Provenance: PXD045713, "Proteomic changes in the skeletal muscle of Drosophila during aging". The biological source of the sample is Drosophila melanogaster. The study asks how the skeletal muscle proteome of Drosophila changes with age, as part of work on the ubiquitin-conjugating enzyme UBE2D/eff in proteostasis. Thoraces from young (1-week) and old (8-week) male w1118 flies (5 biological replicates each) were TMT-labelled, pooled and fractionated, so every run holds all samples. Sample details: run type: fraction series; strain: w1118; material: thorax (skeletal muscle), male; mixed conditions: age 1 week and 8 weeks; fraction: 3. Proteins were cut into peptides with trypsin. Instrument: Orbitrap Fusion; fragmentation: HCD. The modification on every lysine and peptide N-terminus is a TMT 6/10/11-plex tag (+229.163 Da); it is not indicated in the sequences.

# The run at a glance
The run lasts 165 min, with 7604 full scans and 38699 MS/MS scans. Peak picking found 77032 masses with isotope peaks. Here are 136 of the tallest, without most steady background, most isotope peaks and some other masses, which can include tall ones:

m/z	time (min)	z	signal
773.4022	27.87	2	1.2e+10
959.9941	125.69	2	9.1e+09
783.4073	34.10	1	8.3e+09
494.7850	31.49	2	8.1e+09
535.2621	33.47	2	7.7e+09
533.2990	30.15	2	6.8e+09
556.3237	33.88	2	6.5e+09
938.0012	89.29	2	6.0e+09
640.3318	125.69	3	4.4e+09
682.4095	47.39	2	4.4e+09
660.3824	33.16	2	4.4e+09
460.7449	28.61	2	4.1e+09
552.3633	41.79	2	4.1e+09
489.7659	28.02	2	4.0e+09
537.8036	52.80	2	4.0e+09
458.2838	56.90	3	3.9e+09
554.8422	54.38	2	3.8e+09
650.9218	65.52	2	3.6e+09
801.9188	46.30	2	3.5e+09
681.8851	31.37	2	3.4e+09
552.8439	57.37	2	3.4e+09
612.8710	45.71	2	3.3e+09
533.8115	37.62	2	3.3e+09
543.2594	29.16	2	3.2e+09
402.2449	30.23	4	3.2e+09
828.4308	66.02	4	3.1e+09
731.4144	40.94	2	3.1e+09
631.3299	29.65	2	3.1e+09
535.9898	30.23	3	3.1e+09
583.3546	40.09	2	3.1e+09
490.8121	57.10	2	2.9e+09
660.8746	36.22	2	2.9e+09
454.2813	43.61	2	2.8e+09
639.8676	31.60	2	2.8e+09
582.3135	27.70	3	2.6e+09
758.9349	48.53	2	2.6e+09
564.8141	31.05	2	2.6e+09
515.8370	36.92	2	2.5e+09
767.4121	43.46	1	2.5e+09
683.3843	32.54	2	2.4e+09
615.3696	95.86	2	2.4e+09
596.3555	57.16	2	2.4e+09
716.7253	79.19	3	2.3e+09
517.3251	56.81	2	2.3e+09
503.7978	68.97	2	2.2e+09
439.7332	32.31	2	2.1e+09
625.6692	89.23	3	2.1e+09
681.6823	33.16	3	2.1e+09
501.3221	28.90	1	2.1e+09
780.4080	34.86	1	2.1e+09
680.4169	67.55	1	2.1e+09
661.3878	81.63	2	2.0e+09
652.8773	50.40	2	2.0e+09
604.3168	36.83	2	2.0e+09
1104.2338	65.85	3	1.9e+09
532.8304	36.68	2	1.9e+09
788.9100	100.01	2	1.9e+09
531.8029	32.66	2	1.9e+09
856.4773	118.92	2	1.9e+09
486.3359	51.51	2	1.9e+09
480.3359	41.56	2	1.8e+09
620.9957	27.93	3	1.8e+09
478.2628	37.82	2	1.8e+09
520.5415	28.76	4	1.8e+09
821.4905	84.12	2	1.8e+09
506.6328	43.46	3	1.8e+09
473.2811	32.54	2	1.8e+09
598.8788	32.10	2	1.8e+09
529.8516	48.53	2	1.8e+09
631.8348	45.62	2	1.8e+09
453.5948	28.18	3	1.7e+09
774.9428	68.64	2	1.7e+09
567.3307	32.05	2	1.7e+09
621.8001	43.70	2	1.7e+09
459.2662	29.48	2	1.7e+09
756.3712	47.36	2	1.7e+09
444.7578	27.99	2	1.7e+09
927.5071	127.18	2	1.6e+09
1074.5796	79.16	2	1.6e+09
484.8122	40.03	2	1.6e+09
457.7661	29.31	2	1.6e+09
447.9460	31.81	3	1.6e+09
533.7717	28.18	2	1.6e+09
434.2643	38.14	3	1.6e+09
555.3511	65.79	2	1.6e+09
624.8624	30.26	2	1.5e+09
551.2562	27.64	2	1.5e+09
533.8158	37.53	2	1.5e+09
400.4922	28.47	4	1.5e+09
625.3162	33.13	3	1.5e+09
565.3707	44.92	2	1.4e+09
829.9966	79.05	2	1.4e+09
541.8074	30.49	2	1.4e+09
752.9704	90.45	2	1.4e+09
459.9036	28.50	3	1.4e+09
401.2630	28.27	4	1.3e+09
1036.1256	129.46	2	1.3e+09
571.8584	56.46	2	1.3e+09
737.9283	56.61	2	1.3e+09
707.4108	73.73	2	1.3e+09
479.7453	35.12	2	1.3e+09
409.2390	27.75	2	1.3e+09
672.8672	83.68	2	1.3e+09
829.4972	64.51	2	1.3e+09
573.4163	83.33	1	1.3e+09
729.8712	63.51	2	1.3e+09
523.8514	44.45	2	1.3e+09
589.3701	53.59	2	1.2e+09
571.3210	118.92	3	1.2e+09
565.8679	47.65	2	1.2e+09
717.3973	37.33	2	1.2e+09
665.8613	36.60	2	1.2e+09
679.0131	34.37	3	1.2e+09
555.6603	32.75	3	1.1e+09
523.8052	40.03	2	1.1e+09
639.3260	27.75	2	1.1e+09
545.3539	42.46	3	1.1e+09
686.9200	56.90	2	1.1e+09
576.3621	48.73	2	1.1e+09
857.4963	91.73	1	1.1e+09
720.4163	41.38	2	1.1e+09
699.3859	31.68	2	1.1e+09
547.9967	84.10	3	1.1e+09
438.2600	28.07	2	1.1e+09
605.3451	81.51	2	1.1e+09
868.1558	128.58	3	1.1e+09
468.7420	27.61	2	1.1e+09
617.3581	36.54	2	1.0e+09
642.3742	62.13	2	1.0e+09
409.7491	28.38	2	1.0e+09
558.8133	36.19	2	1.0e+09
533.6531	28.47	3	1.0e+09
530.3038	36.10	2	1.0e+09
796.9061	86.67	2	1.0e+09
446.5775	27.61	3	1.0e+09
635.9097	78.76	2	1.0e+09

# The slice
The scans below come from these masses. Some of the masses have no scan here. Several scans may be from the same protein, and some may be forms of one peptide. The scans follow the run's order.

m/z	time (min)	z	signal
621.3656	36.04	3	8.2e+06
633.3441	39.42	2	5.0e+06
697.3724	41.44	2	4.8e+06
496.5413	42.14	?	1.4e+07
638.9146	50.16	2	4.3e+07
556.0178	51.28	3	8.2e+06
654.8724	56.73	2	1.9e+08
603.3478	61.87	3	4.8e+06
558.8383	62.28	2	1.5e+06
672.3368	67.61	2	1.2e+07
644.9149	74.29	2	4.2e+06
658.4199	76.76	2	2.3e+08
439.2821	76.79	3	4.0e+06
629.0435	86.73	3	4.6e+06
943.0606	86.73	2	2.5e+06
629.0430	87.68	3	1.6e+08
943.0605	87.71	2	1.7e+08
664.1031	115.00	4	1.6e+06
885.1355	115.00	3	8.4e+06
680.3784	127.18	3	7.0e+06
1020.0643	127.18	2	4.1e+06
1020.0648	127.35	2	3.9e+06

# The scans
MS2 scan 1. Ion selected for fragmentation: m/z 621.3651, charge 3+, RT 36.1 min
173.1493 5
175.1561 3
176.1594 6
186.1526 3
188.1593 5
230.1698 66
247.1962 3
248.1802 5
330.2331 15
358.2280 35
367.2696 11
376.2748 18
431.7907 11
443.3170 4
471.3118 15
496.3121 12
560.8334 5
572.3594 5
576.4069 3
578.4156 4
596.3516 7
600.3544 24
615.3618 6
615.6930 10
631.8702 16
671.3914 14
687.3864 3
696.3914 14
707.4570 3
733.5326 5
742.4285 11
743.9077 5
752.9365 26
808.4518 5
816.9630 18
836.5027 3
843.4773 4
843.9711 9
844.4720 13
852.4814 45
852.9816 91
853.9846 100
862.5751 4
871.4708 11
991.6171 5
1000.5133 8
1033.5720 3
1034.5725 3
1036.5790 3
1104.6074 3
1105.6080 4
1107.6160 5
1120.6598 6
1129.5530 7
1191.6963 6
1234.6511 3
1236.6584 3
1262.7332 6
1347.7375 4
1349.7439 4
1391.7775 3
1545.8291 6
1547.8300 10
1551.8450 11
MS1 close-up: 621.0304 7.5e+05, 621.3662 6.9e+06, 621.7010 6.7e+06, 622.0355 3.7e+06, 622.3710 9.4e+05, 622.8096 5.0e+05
Matched peaks: {"376.2748": "y1 +K", "733.5326": "y2 +K", "367.2696": "y2²⁺", "862.5751": "y3 +E", "431.7907": "y3²⁺", "991.6171": "y4 +E", "496.3121": "y4²⁺", "1120.6598": "y5 +E", "560.8334": "y5²⁺", "1191.6963": "y6 +A", "596.3516": "y6²⁺", "1262.7332": "y7 +A", "631.8702": "y7²⁺", "1391.7775": "y8 +E", "696.3914": "y8²⁺", "752.9365": "y9²⁺ +L", "358.2280": "b1 +Q", "471.3118": "b2 +L", "600.3544": "b3 +E", "671.3914": "b4 +A", "742.4285": "b5 +A", "871.4708": "b6 +E", "1000.5133": "b7 +E", "1129.5530": "b8 +E", "743.9077": "b9²⁺ +K", "687.3864": "y8-H2O²⁺", "330.2331": "a1", "443.3170": "a2", "572.3594": "a3", "843.4773": "a6", "615.3618": "p-H2O³⁺", "615.6930": "p-NH3³⁺", "230.1698": "cleaved tag"}
Candidate: QLEAAEEEKK
P(correct): 0.99
Source protein: Protein bicaudal D (BicD, P16568)

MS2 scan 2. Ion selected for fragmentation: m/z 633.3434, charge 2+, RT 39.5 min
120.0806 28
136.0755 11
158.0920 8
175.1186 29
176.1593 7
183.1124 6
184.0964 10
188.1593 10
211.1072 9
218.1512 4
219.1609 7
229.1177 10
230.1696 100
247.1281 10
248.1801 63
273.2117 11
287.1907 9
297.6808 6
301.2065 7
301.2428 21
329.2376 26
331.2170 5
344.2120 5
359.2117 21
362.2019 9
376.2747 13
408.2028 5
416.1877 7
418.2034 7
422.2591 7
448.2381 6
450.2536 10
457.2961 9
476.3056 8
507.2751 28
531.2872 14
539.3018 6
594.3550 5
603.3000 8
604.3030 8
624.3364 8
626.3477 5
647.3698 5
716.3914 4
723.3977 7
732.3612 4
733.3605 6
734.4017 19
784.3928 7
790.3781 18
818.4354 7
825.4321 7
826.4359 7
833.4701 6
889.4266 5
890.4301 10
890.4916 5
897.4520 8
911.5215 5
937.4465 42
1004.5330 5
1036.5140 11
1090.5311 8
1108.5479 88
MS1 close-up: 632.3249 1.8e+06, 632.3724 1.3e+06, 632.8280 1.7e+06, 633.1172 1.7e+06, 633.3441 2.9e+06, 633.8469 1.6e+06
Matched peaks: {"175.1186": "y1 +R", "733.3605": "y9", "790.3781": "y10 +G", "937.4465": "y11 +F", "329.2376": "b1 +V", "476.3056": "b2 +F", "647.3698": "b5 +GGG", "734.4017": "b6 +S", "833.4701": "b7 +V", "890.4916": "b8 +G", "1004.5330": "b10 +GG", "158.0920": "y1-NH3", "416.1877": "y5-NH3", "716.3914": "b6-H2O", "301.2428": "a1", "624.3364": "p-H2O²⁺", "120.0806": "immonium F", "230.1696": "cleaved tag"}
Candidate: VFGGGSVGGGSR
P(correct): 0.99
Source protein: Ejaculatory bulb-specific protein 2 (EbpII, Q23982)

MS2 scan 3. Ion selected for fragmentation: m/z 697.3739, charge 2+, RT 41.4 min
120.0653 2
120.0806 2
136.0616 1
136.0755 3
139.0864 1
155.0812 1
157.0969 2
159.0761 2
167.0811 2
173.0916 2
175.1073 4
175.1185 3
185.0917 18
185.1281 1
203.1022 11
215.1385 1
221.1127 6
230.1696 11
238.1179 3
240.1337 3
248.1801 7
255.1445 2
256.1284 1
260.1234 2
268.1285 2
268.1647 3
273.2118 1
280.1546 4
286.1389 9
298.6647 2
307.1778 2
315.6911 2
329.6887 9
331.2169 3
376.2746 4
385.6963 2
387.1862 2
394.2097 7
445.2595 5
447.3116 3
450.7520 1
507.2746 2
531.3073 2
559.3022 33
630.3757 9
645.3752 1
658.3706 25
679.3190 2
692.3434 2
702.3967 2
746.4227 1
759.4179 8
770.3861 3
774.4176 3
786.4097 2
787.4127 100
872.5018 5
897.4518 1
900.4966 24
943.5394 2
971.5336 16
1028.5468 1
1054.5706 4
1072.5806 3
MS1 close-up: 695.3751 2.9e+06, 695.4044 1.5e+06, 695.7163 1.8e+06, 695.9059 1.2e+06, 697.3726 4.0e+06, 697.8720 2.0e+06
Matched peaks: {"120.0653": "y1 +T", "221.1127": "y2 +T", "331.2169": "b1 +T", "445.2595": "b2 +N", "559.3022": "b3 +N", "658.3706": "b4 +V", "787.4127": "b5 +E", "900.4966": "b6 +I", "971.5336": "b7 +A", "1072.5806": "b8 +T", "203.1022": "y2-H2O", "770.3861": "b5-NH3", "1054.5706": "b8-H2O", "531.3073": "a3", "630.3757": "a4", "759.4179": "a5", "872.5018": "a6", "943.5394": "a7", "155.0812": "internal-AT-H2O", "173.0916": "internal-AT", "185.1281": "internal-IA", "230.1696": "cleaved tag"}
Candidate: TNNVEIATTTT
P(correct): 0.99
Source protein: Fiery mountain, isoform D (fmt, M9PEH8)

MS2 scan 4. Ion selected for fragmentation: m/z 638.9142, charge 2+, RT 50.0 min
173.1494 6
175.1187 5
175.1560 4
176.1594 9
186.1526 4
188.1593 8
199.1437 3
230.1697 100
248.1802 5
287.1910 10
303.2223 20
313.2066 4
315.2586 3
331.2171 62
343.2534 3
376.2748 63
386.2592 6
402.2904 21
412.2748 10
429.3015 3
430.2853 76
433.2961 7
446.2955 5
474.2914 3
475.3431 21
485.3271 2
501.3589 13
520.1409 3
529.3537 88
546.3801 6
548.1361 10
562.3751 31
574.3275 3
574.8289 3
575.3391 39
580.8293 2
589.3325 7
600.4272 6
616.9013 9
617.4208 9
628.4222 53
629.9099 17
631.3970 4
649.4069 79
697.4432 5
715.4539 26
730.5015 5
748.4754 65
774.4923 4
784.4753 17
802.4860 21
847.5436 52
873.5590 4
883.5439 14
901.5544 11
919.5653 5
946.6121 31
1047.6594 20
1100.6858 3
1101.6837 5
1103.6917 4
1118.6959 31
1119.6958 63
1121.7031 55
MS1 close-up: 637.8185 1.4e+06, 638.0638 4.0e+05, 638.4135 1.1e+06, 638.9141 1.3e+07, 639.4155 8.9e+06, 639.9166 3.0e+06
Matched peaks: {"376.2748": "y1 +K", "475.3431": "y2 +V", "562.3751": "y3 +S", "649.4069": "y4 +S", "748.4754": "y5 +V", "847.5436": "y6 +V", "946.6121": "y7 +V", "331.2171": "b1 +T", "430.2853": "b2 +V", "529.3537": "b3 +V", "628.4222": "b4 +V", "715.4539": "b5 +S", "802.4860": "b6 +S", "901.5544": "b7 +V", "631.3970": "y4-H2O", "412.2748": "b2-H2O", "697.4432": "b5-H2O", "784.4753": "b6-H2O", "883.5439": "b7-H2O", "303.2223": "a1", "402.2904": "a2", "501.3589": "a3", "600.4272": "a4", "774.4923": "a6", "873.5590": "a7", "629.9099": "p-H2O²⁺", "199.1437": "internal-VV", "230.1697": "cleaved tag"}
Candidate: TVVVSSVK
P(correct): 0.99
Source protein: Cullin-associated NEDD8-dissociated protein 1 (Cand1, Q9VKY2)

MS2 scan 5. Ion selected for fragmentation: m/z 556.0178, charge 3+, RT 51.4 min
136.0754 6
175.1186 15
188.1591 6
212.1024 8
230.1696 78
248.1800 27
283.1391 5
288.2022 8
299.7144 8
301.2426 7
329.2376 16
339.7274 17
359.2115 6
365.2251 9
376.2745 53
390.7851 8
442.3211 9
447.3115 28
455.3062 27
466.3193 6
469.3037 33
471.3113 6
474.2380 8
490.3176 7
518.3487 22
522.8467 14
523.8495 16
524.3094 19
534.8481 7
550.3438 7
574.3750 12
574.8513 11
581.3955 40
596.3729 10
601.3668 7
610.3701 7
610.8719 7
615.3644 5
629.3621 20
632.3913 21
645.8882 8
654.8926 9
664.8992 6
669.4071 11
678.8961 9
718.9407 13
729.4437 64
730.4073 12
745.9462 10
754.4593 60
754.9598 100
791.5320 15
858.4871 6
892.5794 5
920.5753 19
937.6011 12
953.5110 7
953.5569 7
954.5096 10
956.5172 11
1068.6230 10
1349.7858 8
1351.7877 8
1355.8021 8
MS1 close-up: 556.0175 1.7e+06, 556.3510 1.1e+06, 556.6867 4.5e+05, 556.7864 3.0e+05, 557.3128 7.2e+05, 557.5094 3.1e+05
Matched peaks: {"376.2745": "y1 +K", "447.3115": "y2 +A", "518.3487": "y3 +A", "632.3913": "y4 +N", "729.4437": "y5 +P", "365.2251": "y5²⁺", "858.4871": "y6 +E", "1068.6230": "y8 +PL", "669.4071": "y10²⁺ +IR", "329.2376": "b1 +V", "442.3211": "b2 +I", "299.7144": "b3²⁺ +R", "937.6011": "b6 +PLE", "469.3037": "b6²⁺", "574.8513": "b8²⁺ +PN", "610.3701": "b9²⁺ +A", "645.8882": "b10²⁺ +A", "615.3644": "y4-NH3", "953.5569": "y7-H2O", "581.3955": "b3-NH3", "339.7274": "b4-NH3²⁺", "791.5320": "b5-NH3", "920.5753": "b6-NH3", "601.3668": "b9-H2O²⁺", "301.2426": "a1", "550.3438": "p-NH3³⁺", "212.1024": "internal-PN", "283.1391": "internal-PNA", "230.1696": "cleaved tag", "610.8719": "b9²⁺+i"}
Candidate: VIRPLEPNAAK
P(correct): 0.99
Source protein: Cullin-associated NEDD8-dissociated protein 1 (Cand1, Q9VKY2)

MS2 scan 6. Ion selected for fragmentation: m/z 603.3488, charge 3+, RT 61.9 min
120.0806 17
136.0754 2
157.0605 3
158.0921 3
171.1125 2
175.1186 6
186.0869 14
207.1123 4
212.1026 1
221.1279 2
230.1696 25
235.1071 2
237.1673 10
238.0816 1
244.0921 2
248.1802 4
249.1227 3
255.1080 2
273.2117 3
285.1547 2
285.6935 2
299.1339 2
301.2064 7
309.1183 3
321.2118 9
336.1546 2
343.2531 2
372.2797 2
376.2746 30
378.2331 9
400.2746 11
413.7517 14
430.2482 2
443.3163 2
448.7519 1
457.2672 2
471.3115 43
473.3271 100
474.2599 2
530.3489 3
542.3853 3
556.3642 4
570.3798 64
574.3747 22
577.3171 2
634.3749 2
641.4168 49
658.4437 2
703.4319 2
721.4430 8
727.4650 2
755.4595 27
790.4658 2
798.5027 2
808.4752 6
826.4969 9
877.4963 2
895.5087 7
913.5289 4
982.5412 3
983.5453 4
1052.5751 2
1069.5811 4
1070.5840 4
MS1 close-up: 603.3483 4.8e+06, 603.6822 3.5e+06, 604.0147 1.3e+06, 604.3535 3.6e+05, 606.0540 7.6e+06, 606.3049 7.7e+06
Matched peaks: {"376.2746": "y1 +K", "473.3271": "y2 +P", "237.1673": "y2²⁺", "574.3747": "y3 +T", "721.4430": "y4 +F", "808.4752": "y5 +S", "895.5087": "y6 +S", "982.5412": "y7 +S", "301.2064": "b1 +A", "400.2746": "b2 +V", "471.3115": "b3 +A", "570.3798": "b4 +V", "641.4168": "b5 +A", "755.4595": "b6 +N", "826.4969": "b7 +A", "913.5289": "b8 +S", "556.3642": "y3-H2O", "703.4319": "y4-H2O", "790.4658": "y5-H2O", "877.4963": "y6-H2O", "1069.5811": "b10-H2O", "273.2117": "a1", "372.2797": "a2", "443.3163": "a3", "542.3853": "a4", "727.4650": "a6", "798.5027": "a7", "158.0921": "internal-AN-CO", "171.1125": "internal-VA", "186.0869": "internal-AN", "207.1123": "internal-SF-CO", "221.1279": "internal-FT-CO", "235.1071": "internal-SF", "249.1227": "internal-FT", "285.1547": "internal-VAN", "336.1546": "internal-SFT", "120.0806": "immonium F", "230.1696": "cleaved tag", "1070.5840": "b10-H2O+i"}
Candidate: AVAVANASSSFTPK
P(correct): 0.99
Source protein: Relative of woc, isoform C (row, A0A0B4KER0)

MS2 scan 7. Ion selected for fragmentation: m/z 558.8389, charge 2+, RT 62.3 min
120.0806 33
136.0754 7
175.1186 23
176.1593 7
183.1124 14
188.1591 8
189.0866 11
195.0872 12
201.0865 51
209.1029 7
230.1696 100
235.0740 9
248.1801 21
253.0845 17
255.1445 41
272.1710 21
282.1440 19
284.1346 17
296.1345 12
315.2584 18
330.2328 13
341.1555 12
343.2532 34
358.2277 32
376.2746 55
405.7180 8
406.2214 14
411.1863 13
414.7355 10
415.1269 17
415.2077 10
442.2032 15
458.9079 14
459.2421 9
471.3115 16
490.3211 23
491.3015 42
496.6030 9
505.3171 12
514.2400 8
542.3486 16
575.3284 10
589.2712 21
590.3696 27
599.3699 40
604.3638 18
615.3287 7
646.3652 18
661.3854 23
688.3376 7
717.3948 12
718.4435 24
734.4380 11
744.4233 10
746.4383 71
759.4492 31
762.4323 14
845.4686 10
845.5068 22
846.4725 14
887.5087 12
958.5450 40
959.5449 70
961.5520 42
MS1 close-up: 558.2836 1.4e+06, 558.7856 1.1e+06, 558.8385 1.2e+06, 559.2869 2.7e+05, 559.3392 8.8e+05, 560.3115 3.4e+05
Matched peaks: {"175.1186": "y1 +R", "272.1710": "y2 +P", "575.3284": "y5 +GFV", "646.3652": "y6 +A", "759.4492": "y7 +L", "358.2277": "b1 +Q", "471.3115": "b2 +L", "542.3486": "b3 +A", "599.3699": "b4 +G", "746.4383": "b5 +F", "845.5068": "b6 +V", "255.1445": "y2-NH3", "330.2328": "a1", "718.4435": "a5", "120.0806": "immonium F", "230.1696": "cleaved tag"}
Candidate: QLAGFVPR
P(correct): 0.95
Source protein: Aminopeptidase (Dmel\CG5849, Q9VD87)

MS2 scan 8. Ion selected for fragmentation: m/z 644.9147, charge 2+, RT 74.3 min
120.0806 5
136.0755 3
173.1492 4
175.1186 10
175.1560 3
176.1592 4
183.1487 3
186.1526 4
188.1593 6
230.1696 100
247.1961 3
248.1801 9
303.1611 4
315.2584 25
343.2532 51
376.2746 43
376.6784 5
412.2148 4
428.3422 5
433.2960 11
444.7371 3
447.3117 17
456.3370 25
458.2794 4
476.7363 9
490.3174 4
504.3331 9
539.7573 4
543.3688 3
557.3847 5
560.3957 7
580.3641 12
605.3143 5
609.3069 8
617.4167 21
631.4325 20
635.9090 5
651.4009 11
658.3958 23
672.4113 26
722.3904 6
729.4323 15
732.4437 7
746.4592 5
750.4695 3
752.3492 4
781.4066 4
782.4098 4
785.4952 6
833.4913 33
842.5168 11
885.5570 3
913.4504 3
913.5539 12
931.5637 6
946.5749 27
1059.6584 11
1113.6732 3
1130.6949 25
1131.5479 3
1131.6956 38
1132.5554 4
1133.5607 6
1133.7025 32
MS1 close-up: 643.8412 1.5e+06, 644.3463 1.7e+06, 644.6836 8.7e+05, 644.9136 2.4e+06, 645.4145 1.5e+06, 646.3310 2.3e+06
Matched peaks: {"376.2746": "y1 +K", "504.3331": "y2 +Q", "617.4167": "y3 +L", "732.4437": "y4 +D", "833.4913": "y5 +T", "946.5749": "y6 +I", "343.2532": "b1 +L", "456.3370": "b2 +I", "557.3847": "b3 +T", "672.4113": "b4 +D", "785.4952": "b5 +L", "913.5539": "b6 +Q", "315.2584": "a1", "428.3422": "a2", "885.5570": "a6", "635.9090": "p-H2O²⁺", "230.1696": "cleaved tag"}
Candidate: LITDLQK
P(correct): 0.99
Source protein: Cullin-associated NEDD8-dissociated protein 1 (Cand1, Q9VKY2)

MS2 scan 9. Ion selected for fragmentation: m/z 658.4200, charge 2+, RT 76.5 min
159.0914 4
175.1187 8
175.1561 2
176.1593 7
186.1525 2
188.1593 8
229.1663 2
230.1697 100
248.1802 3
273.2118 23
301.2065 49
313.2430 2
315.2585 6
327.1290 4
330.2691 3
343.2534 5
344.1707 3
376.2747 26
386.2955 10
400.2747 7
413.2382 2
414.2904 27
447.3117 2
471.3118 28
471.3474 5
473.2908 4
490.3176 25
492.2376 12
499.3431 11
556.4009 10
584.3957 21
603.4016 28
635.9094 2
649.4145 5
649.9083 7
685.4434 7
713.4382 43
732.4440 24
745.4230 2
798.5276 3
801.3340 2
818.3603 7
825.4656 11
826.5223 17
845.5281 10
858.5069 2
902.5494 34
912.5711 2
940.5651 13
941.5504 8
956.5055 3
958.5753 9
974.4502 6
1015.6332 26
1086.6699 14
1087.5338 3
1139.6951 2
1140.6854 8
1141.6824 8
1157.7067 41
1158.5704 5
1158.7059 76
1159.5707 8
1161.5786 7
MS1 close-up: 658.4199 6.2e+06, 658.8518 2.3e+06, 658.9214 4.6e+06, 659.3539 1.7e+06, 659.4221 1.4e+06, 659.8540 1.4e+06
Matched peaks: {"376.2747": "y1 +K", "490.3176": "y2 +N", "603.4016": "y3 +L", "732.4440": "y4 +E", "845.5281": "y5 +L", "902.5494": "y6 +G", "1015.6332": "y7 +L", "301.2065": "b1 +A", "414.2904": "b2 +L", "471.3118": "b3 +G", "584.3957": "b4 +L", "713.4382": "b5 +E", "826.5223": "b6 +L", "940.5651": "b7 +N", "473.2908": "y2-NH3", "273.2118": "a1", "386.2955": "a2", "556.4009": "a4", "685.4434": "a5", "798.5276": "a6", "912.5711": "a7", "649.4145": "p-H2O²⁺", "649.9083": "p-NH3²⁺", "413.2382": "internal-LGLE", "230.1697": "cleaved tag"}
Candidate: ALGLELNK
P(correct): 0.99
Source protein: Glutathione S-transferase D2 (GstD2, Q9VG98) (or a close relative)

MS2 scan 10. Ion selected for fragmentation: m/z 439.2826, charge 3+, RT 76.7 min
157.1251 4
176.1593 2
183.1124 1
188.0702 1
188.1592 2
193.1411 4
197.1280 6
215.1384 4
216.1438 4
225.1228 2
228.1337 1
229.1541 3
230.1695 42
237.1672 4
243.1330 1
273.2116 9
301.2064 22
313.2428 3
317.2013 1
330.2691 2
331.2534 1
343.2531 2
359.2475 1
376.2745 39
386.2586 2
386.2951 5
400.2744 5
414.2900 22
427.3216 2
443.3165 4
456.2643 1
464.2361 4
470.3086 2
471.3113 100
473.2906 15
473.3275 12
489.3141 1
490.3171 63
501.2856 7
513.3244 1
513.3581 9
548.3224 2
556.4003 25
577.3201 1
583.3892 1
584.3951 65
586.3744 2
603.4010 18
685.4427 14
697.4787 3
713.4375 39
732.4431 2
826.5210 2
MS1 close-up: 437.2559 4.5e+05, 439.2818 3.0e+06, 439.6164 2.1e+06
The same neutral mass as scan 9, at another charge and at about the same time. The peaks in common include that scan's b3, b4, b5, b6, y1, y2, y3 and y4.
Matched peaks: {"376.2745": "y1 +K", "490.3171": "y2 +N", "603.4010": "y3 +L", "732.4431": "y4 +E", "301.2064": "b1 +A", "414.2900": "b2 +L", "471.3113": "b3 +G", "584.3951": "b4 +L", "713.4375": "b5 +E", "826.5210": "b6 +L", "359.2475": "y1-NH3", "473.2906": "y2-NH3", "586.3744": "y3-NH3", "273.2116": "a1", "386.2951": "a2", "443.3165": "a3", "556.4003": "a4", "685.4427": "a5", "215.1384": "internal-LE-CO", "225.1228": "internal-LE-H2O", "228.1337": "internal-LN", "243.1330": "internal-LE", "230.1695": "cleaved tag"}
Candidate: ALGLELNK
P(correct): 0.99
Source protein: Glutathione S-transferase D2 (GstD2, Q9VG98) (or a close relative)

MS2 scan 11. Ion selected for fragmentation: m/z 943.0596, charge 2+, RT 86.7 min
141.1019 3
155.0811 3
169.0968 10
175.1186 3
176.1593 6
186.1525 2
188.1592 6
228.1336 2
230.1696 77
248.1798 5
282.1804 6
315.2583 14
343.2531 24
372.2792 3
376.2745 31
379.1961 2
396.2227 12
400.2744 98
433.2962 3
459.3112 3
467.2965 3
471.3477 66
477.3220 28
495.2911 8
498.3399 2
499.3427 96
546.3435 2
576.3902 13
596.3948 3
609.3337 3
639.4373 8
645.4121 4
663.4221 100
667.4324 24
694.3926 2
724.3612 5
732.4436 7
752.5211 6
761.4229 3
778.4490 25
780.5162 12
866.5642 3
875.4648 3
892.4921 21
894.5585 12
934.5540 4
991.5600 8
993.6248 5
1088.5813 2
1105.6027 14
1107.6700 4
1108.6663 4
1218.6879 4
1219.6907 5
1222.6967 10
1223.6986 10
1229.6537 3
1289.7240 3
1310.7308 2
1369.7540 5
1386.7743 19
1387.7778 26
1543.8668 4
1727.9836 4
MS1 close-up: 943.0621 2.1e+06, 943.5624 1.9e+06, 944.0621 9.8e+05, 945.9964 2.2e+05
Matched peaks: {"376.2745": "y1 +K", "477.3220": "y2 +T", "576.3902": "y3 +V", "663.4221": "y4 +S", "778.4490": "y5 +D", "892.4921": "y6 +N", "991.5600": "y7 +V", "1105.6027": "y8 +N", "1218.6879": "y9 +I", "1289.7240": "y10 +A", "1386.7743": "y11 +P", "343.2531": "b1 +L", "400.2744": "b2 +G", "499.3427": "b3 +V", "596.3948": "b4 +P", "667.4324": "b5 +A", "780.5162": "b6 +I", "894.5585": "b7 +N", "993.6248": "b8 +V", "1107.6700": "b9 +N", "1222.6967": "b10 +D", "459.3112": "y2-H2O", "645.4121": "y4-H2O", "761.4229": "y5-NH3", "875.4648": "y6-NH3", "1088.5813": "y8-NH3", "1369.7540": "y11-NH3", "315.2583": "a1", "372.2792": "a2", "471.3477": "a3", "639.4373": "a5", "752.5211": "a6", "866.5642": "a7", "934.5540": "p-NH3²⁺", "141.1019": "internal-PA-CO", "169.0968": "internal-PA", "228.1336": "internal-IN", "282.1804": "internal-PAI", "396.2227": "internal-PAIN", "495.2911": "internal-PAINV", "609.3337": "internal-PAINVN", "230.1696": "cleaved tag", "1108.6663": "b9+i", "1219.6907": "y9+i", "1223.6986": "b10+i", "1387.7778": "y11+i"}
Candidate: LGVPAINVNDSVTK
P(correct): 0.99
Source protein: Adenosylhomocysteinase (Ahcy, Q27580)

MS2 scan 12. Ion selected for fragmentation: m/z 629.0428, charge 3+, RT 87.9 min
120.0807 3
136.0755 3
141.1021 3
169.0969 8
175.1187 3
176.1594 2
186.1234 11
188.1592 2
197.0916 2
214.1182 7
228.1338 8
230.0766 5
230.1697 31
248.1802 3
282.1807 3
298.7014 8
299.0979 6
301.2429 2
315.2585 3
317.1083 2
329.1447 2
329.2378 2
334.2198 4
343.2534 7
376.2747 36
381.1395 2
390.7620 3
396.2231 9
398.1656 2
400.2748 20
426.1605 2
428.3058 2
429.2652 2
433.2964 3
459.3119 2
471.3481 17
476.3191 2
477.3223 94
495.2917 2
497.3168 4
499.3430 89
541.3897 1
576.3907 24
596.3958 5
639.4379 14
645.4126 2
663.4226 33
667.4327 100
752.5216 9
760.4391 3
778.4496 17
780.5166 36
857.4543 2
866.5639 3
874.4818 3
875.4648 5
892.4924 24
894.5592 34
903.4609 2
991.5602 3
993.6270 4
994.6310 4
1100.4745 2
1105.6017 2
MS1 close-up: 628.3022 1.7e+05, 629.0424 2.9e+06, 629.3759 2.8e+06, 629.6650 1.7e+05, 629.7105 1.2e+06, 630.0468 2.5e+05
The same neutral mass as scan 11, in a different charge state. Shared peaks include scan 11's y1, y2, y3, y4, y5, y6, y7 and y8.
Matched peaks: {"376.2747": "y1 +K", "477.3223": "y2 +T", "576.3907": "y3 +V", "663.4226": "y4 +S", "778.4496": "y5 +D", "892.4924": "y6 +N", "991.5602": "y7 +V", "1105.6017": "y8 +N", "343.2534": "b1 +L", "400.2748": "b2 +G", "499.3430": "b3 +V", "596.3958": "b4 +P", "667.4327": "b5 +A", "780.5166": "b6 +I", "894.5592": "b7 +N", "993.6270": "b8 +V", "459.3119": "y2-H2O", "645.4126": "y4-H2O", "760.4391": "y5-H2O", "874.4818": "y6-H2O", "875.4648": "y6-NH3", "315.2585": "a1", "471.3481": "a3", "639.4379": "a5", "752.5216": "a6", "866.5639": "a7", "141.1021": "internal-PA-CO", "169.0969": "internal-PA", "186.1234": "internal-NV-CO", "214.1182": "internal-NV", "228.1338": "internal-IN", "230.0766": "internal-ND", "282.1807": "internal-PAI", "299.0979": "internal-NDS-H2O", "317.1083": "internal-NDS", "329.1447": "internal-VND", "396.2231": "internal-PAIN", "495.2917": "internal-PAINV", "230.1697": "cleaved tag", "994.6310": "b8+i"}
Candidate: LGVPAINVNDSVTK
P(correct): 0.99
Source protein: Adenosylhomocysteinase (Ahcy, Q27580)

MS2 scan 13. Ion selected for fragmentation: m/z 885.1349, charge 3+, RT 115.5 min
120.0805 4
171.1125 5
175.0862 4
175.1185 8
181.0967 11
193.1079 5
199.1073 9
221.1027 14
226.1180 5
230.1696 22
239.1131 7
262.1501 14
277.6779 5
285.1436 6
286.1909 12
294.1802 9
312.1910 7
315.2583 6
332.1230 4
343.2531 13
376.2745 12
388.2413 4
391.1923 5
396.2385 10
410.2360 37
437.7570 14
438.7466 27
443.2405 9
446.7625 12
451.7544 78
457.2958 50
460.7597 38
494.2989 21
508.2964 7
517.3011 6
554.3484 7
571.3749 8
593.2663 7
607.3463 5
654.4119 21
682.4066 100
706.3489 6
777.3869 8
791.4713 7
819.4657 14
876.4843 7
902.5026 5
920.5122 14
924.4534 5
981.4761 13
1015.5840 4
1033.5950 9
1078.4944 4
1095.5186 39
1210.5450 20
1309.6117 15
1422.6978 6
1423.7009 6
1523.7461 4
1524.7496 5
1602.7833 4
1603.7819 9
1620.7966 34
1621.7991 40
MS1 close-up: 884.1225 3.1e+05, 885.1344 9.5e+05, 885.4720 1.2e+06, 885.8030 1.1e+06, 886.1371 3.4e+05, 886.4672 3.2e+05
Matched peaks: {"175.1185": "y1 +R", "262.1501": "y2 +S", "391.1923": "y3 +E", "777.3869": "y6 +SIW", "924.4534": "y7 +F", "981.4761": "y8 +G", "1095.5186": "y9 +N", "1210.5450": "y10 +D", "1309.6117": "y11 +V", "1422.6978": "y12 +L", "1523.7461": "y13 +T", "1620.7966": "y14 +P", "343.2531": "b1 +L", "457.2958": "b2 +N", "554.3484": "b3 +P", "682.4066": "b4 +Q", "819.4657": "b5 +H", "410.2360": "b5²⁺", "920.5122": "b6 +T", "460.7597": "b6²⁺", "1033.5950": "b7 +I", "517.3011": "b7²⁺", "1078.4944": "y9-NH3", "1602.7833": "y14-H2O", "1603.7819": "y14-NH3", "902.5026": "b6-H2O", "451.7544": "b6-H2O²⁺", "1015.5840": "b7-H2O", "508.2964": "b7-H2O²⁺", "607.3463": "b9-H2O²⁺", "315.2583": "a1", "654.4119": "a4", "791.4713": "a5", "171.1125": "internal-PT-CO", "181.0967": "internal-PT-H2O", "199.1073": "internal-PT", "221.1027": "internal-HT-H2O", "226.1180": "internal-PQ", "239.1131": "internal-HT", "294.1802": "internal-TIP-H2O", "312.1910": "internal-TIP", "120.0805": "immonium F", "230.1696": "cleaved tag", "1423.7009": "y12+i", "1524.7496": "y13+i", "1621.7991": "y14+i"}
Candidate: LNPQHTIPTLVDNGFSIWESR
P(correct): 0.99
Source protein: Glutathione S-transferase D2 (GstD2, Q9VG98) (or a close relative)

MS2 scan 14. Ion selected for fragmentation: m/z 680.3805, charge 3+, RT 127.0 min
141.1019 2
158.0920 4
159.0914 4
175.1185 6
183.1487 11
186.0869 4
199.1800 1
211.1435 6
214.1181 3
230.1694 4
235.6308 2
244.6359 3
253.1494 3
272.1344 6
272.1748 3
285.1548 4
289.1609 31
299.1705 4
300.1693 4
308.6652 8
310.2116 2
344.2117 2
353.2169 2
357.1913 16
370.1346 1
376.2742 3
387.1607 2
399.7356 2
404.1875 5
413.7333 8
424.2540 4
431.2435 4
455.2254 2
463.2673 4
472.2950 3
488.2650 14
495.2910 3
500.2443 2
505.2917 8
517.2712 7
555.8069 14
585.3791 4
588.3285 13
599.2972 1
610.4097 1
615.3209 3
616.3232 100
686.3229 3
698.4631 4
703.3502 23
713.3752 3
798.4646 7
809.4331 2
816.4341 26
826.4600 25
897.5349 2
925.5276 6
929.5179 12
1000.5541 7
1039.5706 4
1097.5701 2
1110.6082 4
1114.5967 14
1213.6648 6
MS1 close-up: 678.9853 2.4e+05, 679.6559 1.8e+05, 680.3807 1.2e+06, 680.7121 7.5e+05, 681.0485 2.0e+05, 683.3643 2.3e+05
Matched peaks: {"175.1185": "y1 +R", "289.1609": "y2 +N", "404.1875": "y3 +D", "517.2712": "y4 +L", "703.3502": "y5 +W", "816.4341": "y6 +I", "929.5179": "y7 +I", "1000.5541": "y8 +A", "1114.5967": "y9 +N", "1213.6648": "y10 +V", "344.2117": "b1 +N", "431.2435": "b2 +S", "488.2650": "b3 +G", "616.3232": "b4 +Q", "713.3752": "b5 +P", "826.4600": "b6 +L", "925.5276": "b7 +V", "1039.5706": "b8 +N", "1110.6082": "b9 +A", "158.0920": "y1-NH3", "272.1344": "y2-NH3", "387.1607": "y3-NH3", "500.2443": "y4-NH3", "686.3229": "y5-NH3", "1097.5701": "y9-NH3", "599.2972": "b4-NH3", "809.4331": "b6-NH3", "588.3285": "a4", "798.4646": "a6", "897.5349": "a7", "183.1487": "internal-PL-CO", "186.0869": "internal-GQ", "211.1435": "internal-PL", "214.1181": "internal-VN", "272.1748": "internal-IW-CO", "285.1548": "internal-VNA", "299.1705": "internal-NAI", "300.1693": "internal-IW", "310.2116": "internal-PLV", "424.2540": "internal-PLVN", "495.2910": "internal-PLVNA", "159.0914": "immonium W", "230.1694": "cleaved tag"}
Candidate: NSGQPLVNAIIWLDNR
P(correct): 0.99
Source protein: glycerol kinase (Gk1, Q9W0U0)

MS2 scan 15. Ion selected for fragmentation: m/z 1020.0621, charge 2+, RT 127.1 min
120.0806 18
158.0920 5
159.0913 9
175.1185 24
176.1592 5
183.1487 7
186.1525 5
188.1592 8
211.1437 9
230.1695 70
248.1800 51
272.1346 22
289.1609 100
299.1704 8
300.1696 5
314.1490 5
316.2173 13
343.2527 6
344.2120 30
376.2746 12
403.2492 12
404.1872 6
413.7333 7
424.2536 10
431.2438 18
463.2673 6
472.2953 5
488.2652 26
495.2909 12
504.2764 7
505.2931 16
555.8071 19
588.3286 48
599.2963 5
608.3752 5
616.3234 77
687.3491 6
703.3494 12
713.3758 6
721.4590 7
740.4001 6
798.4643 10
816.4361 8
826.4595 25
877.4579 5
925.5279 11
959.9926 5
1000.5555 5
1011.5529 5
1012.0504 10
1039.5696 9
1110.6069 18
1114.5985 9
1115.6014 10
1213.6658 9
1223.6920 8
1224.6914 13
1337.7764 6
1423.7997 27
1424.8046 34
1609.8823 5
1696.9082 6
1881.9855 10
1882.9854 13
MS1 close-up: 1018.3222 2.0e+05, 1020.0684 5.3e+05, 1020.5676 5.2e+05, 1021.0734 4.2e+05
The same neutral mass as scan 14, at another charge and at about the same time. Recurring here: scan 14's y1, y2, y3, y5, y6, y8, y9 and y10.
Matched peaks: {"175.1185": "y1 +R", "289.1609": "y2 +N", "404.1872": "y3 +D", "703.3494": "y5 +WL", "816.4361": "y6 +I", "1000.5555": "y8 +AI", "1114.5985": "y9 +N", "1213.6658": "y10 +V", "1423.7997": "y12 +PL", "344.2120": "b1 +N", "431.2438": "b2 +S", "488.2652": "b3 +G", "616.3234": "b4 +Q", "713.3758": "b5 +P", "826.4595": "b6 +L", "925.5279": "b7 +V", "1039.5696": "b8 +N", "1110.6069": "b9 +A", "1223.6920": "b10 +I", "158.0920": "y1-NH3", "272.1346": "y2-NH3", "599.2963": "b4-NH3", "316.2173": "a1", "403.2492": "a2", "588.3286": "a4", "798.4643": "a6", "1011.5529": "p-NH3²⁺", "183.1487": "internal-PL-CO", "211.1437": "internal-PL", "299.1704": "internal-NAI", "300.1696": "internal-IW", "424.2536": "internal-PLVN", "495.2909": "internal-PLVNA", "608.3752": "internal-PLVNAI", "159.0913": "immonium W", "230.1695": "cleaved tag", "1012.0504": "p-NH3²⁺+i", "1115.6014": "y9+i", "1424.8046": "y12+i"}
Candidate: NSGQPLVNAIIWLDNR
P(correct): 0.99
Source protein: glycerol kinase (Gk1, Q9W0U0)

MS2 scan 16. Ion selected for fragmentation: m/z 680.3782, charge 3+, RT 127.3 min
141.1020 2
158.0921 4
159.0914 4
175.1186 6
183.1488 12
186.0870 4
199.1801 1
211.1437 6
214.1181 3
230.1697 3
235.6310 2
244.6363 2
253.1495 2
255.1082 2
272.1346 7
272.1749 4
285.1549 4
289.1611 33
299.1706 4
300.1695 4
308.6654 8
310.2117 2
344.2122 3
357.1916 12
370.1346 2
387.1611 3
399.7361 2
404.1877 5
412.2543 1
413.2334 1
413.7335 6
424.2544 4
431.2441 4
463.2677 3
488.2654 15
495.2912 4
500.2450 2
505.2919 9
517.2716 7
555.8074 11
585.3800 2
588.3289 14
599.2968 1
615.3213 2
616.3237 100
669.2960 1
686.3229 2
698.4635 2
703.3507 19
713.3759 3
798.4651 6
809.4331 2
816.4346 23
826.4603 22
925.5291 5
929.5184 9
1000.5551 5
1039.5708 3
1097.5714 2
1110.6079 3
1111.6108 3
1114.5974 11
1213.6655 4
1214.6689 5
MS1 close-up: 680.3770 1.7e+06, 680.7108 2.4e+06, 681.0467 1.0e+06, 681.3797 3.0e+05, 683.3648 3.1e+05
The same neutral mass as scan 15, at another charge and at about the same time. The peaks in common include that scan's y1, y2, y3, y5, y6, y8, y9 and y10.
Matched peaks: {"175.1186": "y1 +R", "289.1611": "y2 +N", "404.1877": "y3 +D", "517.2716": "y4 +L", "703.3507": "y5 +W", "816.4346": "y6 +I", "929.5184": "y7 +I", "1000.5551": "y8 +A", "1114.5974": "y9 +N", "1213.6655": "y10 +V", "344.2122": "b1 +N", "431.2441": "b2 +S", "488.2654": "b3 +G", "616.3237": "b4 +Q", "713.3759": "b5 +P", "826.4603": "b6 +L", "925.5291": "b7 +V", "1039.5708": "b8 +N", "1110.6079": "b9 +A", "158.0921": "y1-NH3", "272.1346": "y2-NH3", "387.1611": "y3-NH3", "500.2450": "y4-NH3", "686.3229": "y5-NH3", "1097.5714": "y9-NH3", "413.2334": "b2-H2O", "599.2968": "b4-NH3", "809.4331": "b6-NH3", "588.3289": "a4", "798.4651": "a6", "183.1488": "internal-PL-CO", "186.0870": "internal-GQ", "211.1437": "internal-PL", "214.1181": "internal-VN", "272.1749": "internal-IW-CO", "285.1549": "internal-VNA", "299.1706": "internal-NAI", "300.1695": "internal-IW", "310.2117": "internal-PLV", "412.2543": "internal-NAII", "424.2544": "internal-PLVN", "495.2912": "internal-PLVNA", "159.0914": "immonium W", "230.1697": "cleaved tag", "1111.6108": "b9+i", "1214.6689": "y10+i"}
Candidate: NSGQPLVNAIIWLDNR
P(correct): 0.99
Source protein: glycerol kinase (Gk1, Q9W0U0)

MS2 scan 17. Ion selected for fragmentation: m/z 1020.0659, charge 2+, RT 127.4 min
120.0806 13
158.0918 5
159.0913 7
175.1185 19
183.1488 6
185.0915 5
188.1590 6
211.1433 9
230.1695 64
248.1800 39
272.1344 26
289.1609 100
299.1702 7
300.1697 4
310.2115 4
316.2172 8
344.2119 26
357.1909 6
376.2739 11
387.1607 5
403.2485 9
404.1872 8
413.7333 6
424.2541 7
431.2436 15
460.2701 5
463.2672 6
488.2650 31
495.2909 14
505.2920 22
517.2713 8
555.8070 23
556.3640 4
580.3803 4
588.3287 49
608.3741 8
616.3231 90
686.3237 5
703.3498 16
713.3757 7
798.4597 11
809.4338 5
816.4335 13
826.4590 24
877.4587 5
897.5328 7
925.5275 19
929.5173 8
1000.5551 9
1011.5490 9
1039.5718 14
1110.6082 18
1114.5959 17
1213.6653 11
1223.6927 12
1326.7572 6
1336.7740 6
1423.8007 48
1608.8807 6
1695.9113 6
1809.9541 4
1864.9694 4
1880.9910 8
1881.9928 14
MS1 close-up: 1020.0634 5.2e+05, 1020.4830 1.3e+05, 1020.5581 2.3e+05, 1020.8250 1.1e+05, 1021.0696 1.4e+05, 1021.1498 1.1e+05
The same neutral mass as scan 14, in a different charge state and at about the same time. The peaks in common include that scan's y3, y4, y5, y6, y7, y8, y9 and y10.
Matched peaks: {"175.1185": "y1 +R", "289.1609": "y2 +N", "404.1872": "y3 +D", "517.2713": "y4 +L", "703.3498": "y5 +W", "816.4335": "y6 +I", "929.5173": "y7 +I", "1000.5551": "y8 +A", "1114.5959": "y9 +N", "1213.6653": "y10 +V", "1326.7572": "y11 +L", "1423.8007": "y12 +P", "1608.8807": "y14 +GQ", "1695.9113": "y15 +S", "344.2119": "b1 +N", "431.2436": "b2 +S", "488.2650": "b3 +G", "616.3231": "b4 +Q", "713.3757": "b5 +P", "826.4590": "b6 +L", "925.5275": "b7 +V", "1039.5718": "b8 +N", "1110.6082": "b9 +A", "1223.6927": "b10 +I", "1336.7740": "b11 +I", "158.0918": "y1-NH3", "272.1344": "y2-NH3", "387.1607": "y3-NH3", "686.3237": "y5-NH3", "809.4338": "b6-NH3", "316.2172": "a1", "403.2485": "a2", "460.2701": "a3", "588.3287": "a4", "798.4597": "a6", "897.5328": "a7", "1011.5490": "p-NH3²⁺", "183.1488": "internal-PL-CO", "211.1433": "internal-PL", "299.1702": "internal-NAI", "300.1697": "internal-IW", "310.2115": "internal-PLV", "424.2541": "internal-PLVN", "495.2909": "internal-PLVNA", "608.3741": "internal-PLVNAI", "159.0913": "immonium W", "230.1695": "cleaved tag"}
Candidate: NSGQPLVNAIIWLDNR
P(correct): 0.99
Source protein: glycerol kinase (Gk1, Q9W0U0)

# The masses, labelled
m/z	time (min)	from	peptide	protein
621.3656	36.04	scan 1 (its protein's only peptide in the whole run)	QLEAAEEEKK	BicD (rests on one peptide)
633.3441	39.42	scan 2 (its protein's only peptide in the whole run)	VFGGGSVGGGSR	EbpII (rests on one peptide)
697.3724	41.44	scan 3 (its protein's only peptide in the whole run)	TNNVEIATTTT	fmt (rests on one peptide)
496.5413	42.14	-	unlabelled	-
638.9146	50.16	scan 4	TVVVSSVK	Cand1
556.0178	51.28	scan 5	VIRPLEPNAAK	Cand1
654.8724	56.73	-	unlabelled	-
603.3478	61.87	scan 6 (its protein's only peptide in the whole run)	AVAVANASSSFTPK	row (rests on one peptide)
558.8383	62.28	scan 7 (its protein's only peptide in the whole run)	QLAGFVPR	Aminopeptidase (Q9VD87) (rests on one peptide)
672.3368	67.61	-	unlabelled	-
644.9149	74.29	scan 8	LITDLQK	Cand1
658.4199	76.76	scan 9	ALGLELNK	GstD2 (or a close relative)
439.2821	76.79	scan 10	ALGLELNK	GstD2 (or a close relative)
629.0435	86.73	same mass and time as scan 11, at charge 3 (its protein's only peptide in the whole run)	LGVPAINVNDSVTK	Ahcy (rests on one peptide)
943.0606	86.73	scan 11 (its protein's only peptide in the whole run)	LGVPAINVNDSVTK	Ahcy (rests on one peptide)
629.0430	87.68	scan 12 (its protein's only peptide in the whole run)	LGVPAINVNDSVTK	Ahcy (rests on one peptide)
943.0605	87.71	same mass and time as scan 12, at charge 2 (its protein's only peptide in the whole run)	LGVPAINVNDSVTK	Ahcy (rests on one peptide)
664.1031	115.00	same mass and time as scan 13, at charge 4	LNPQHTIPTLVDNGFSIWESR	GstD2 (or a close relative)
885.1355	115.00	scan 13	LNPQHTIPTLVDNGFSIWESR	GstD2 (or a close relative)
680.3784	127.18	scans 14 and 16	NSGQPLVNAIIWLDNR	Gk1
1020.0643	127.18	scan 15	NSGQPLVNAIIWLDNR	Gk1
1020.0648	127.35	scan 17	NSGQPLVNAIIWLDNR	Gk1

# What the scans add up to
- Scans 4, 5 and 8: 3 peptides of Cullin-associated NEDD8-dissociated protein 1 (Cand1, Q9VKY2). These scans cover residues 545-555, 834-840 and 999-1006 of its 1248 residues.
- Scans 9, 10 and 13: 2 peptides of Glutathione S-transferase D2 (GstD2, Q9VG98). These scans cover residues 21-28 and 46-66 of its 215 residues. Each could also come from a close relative.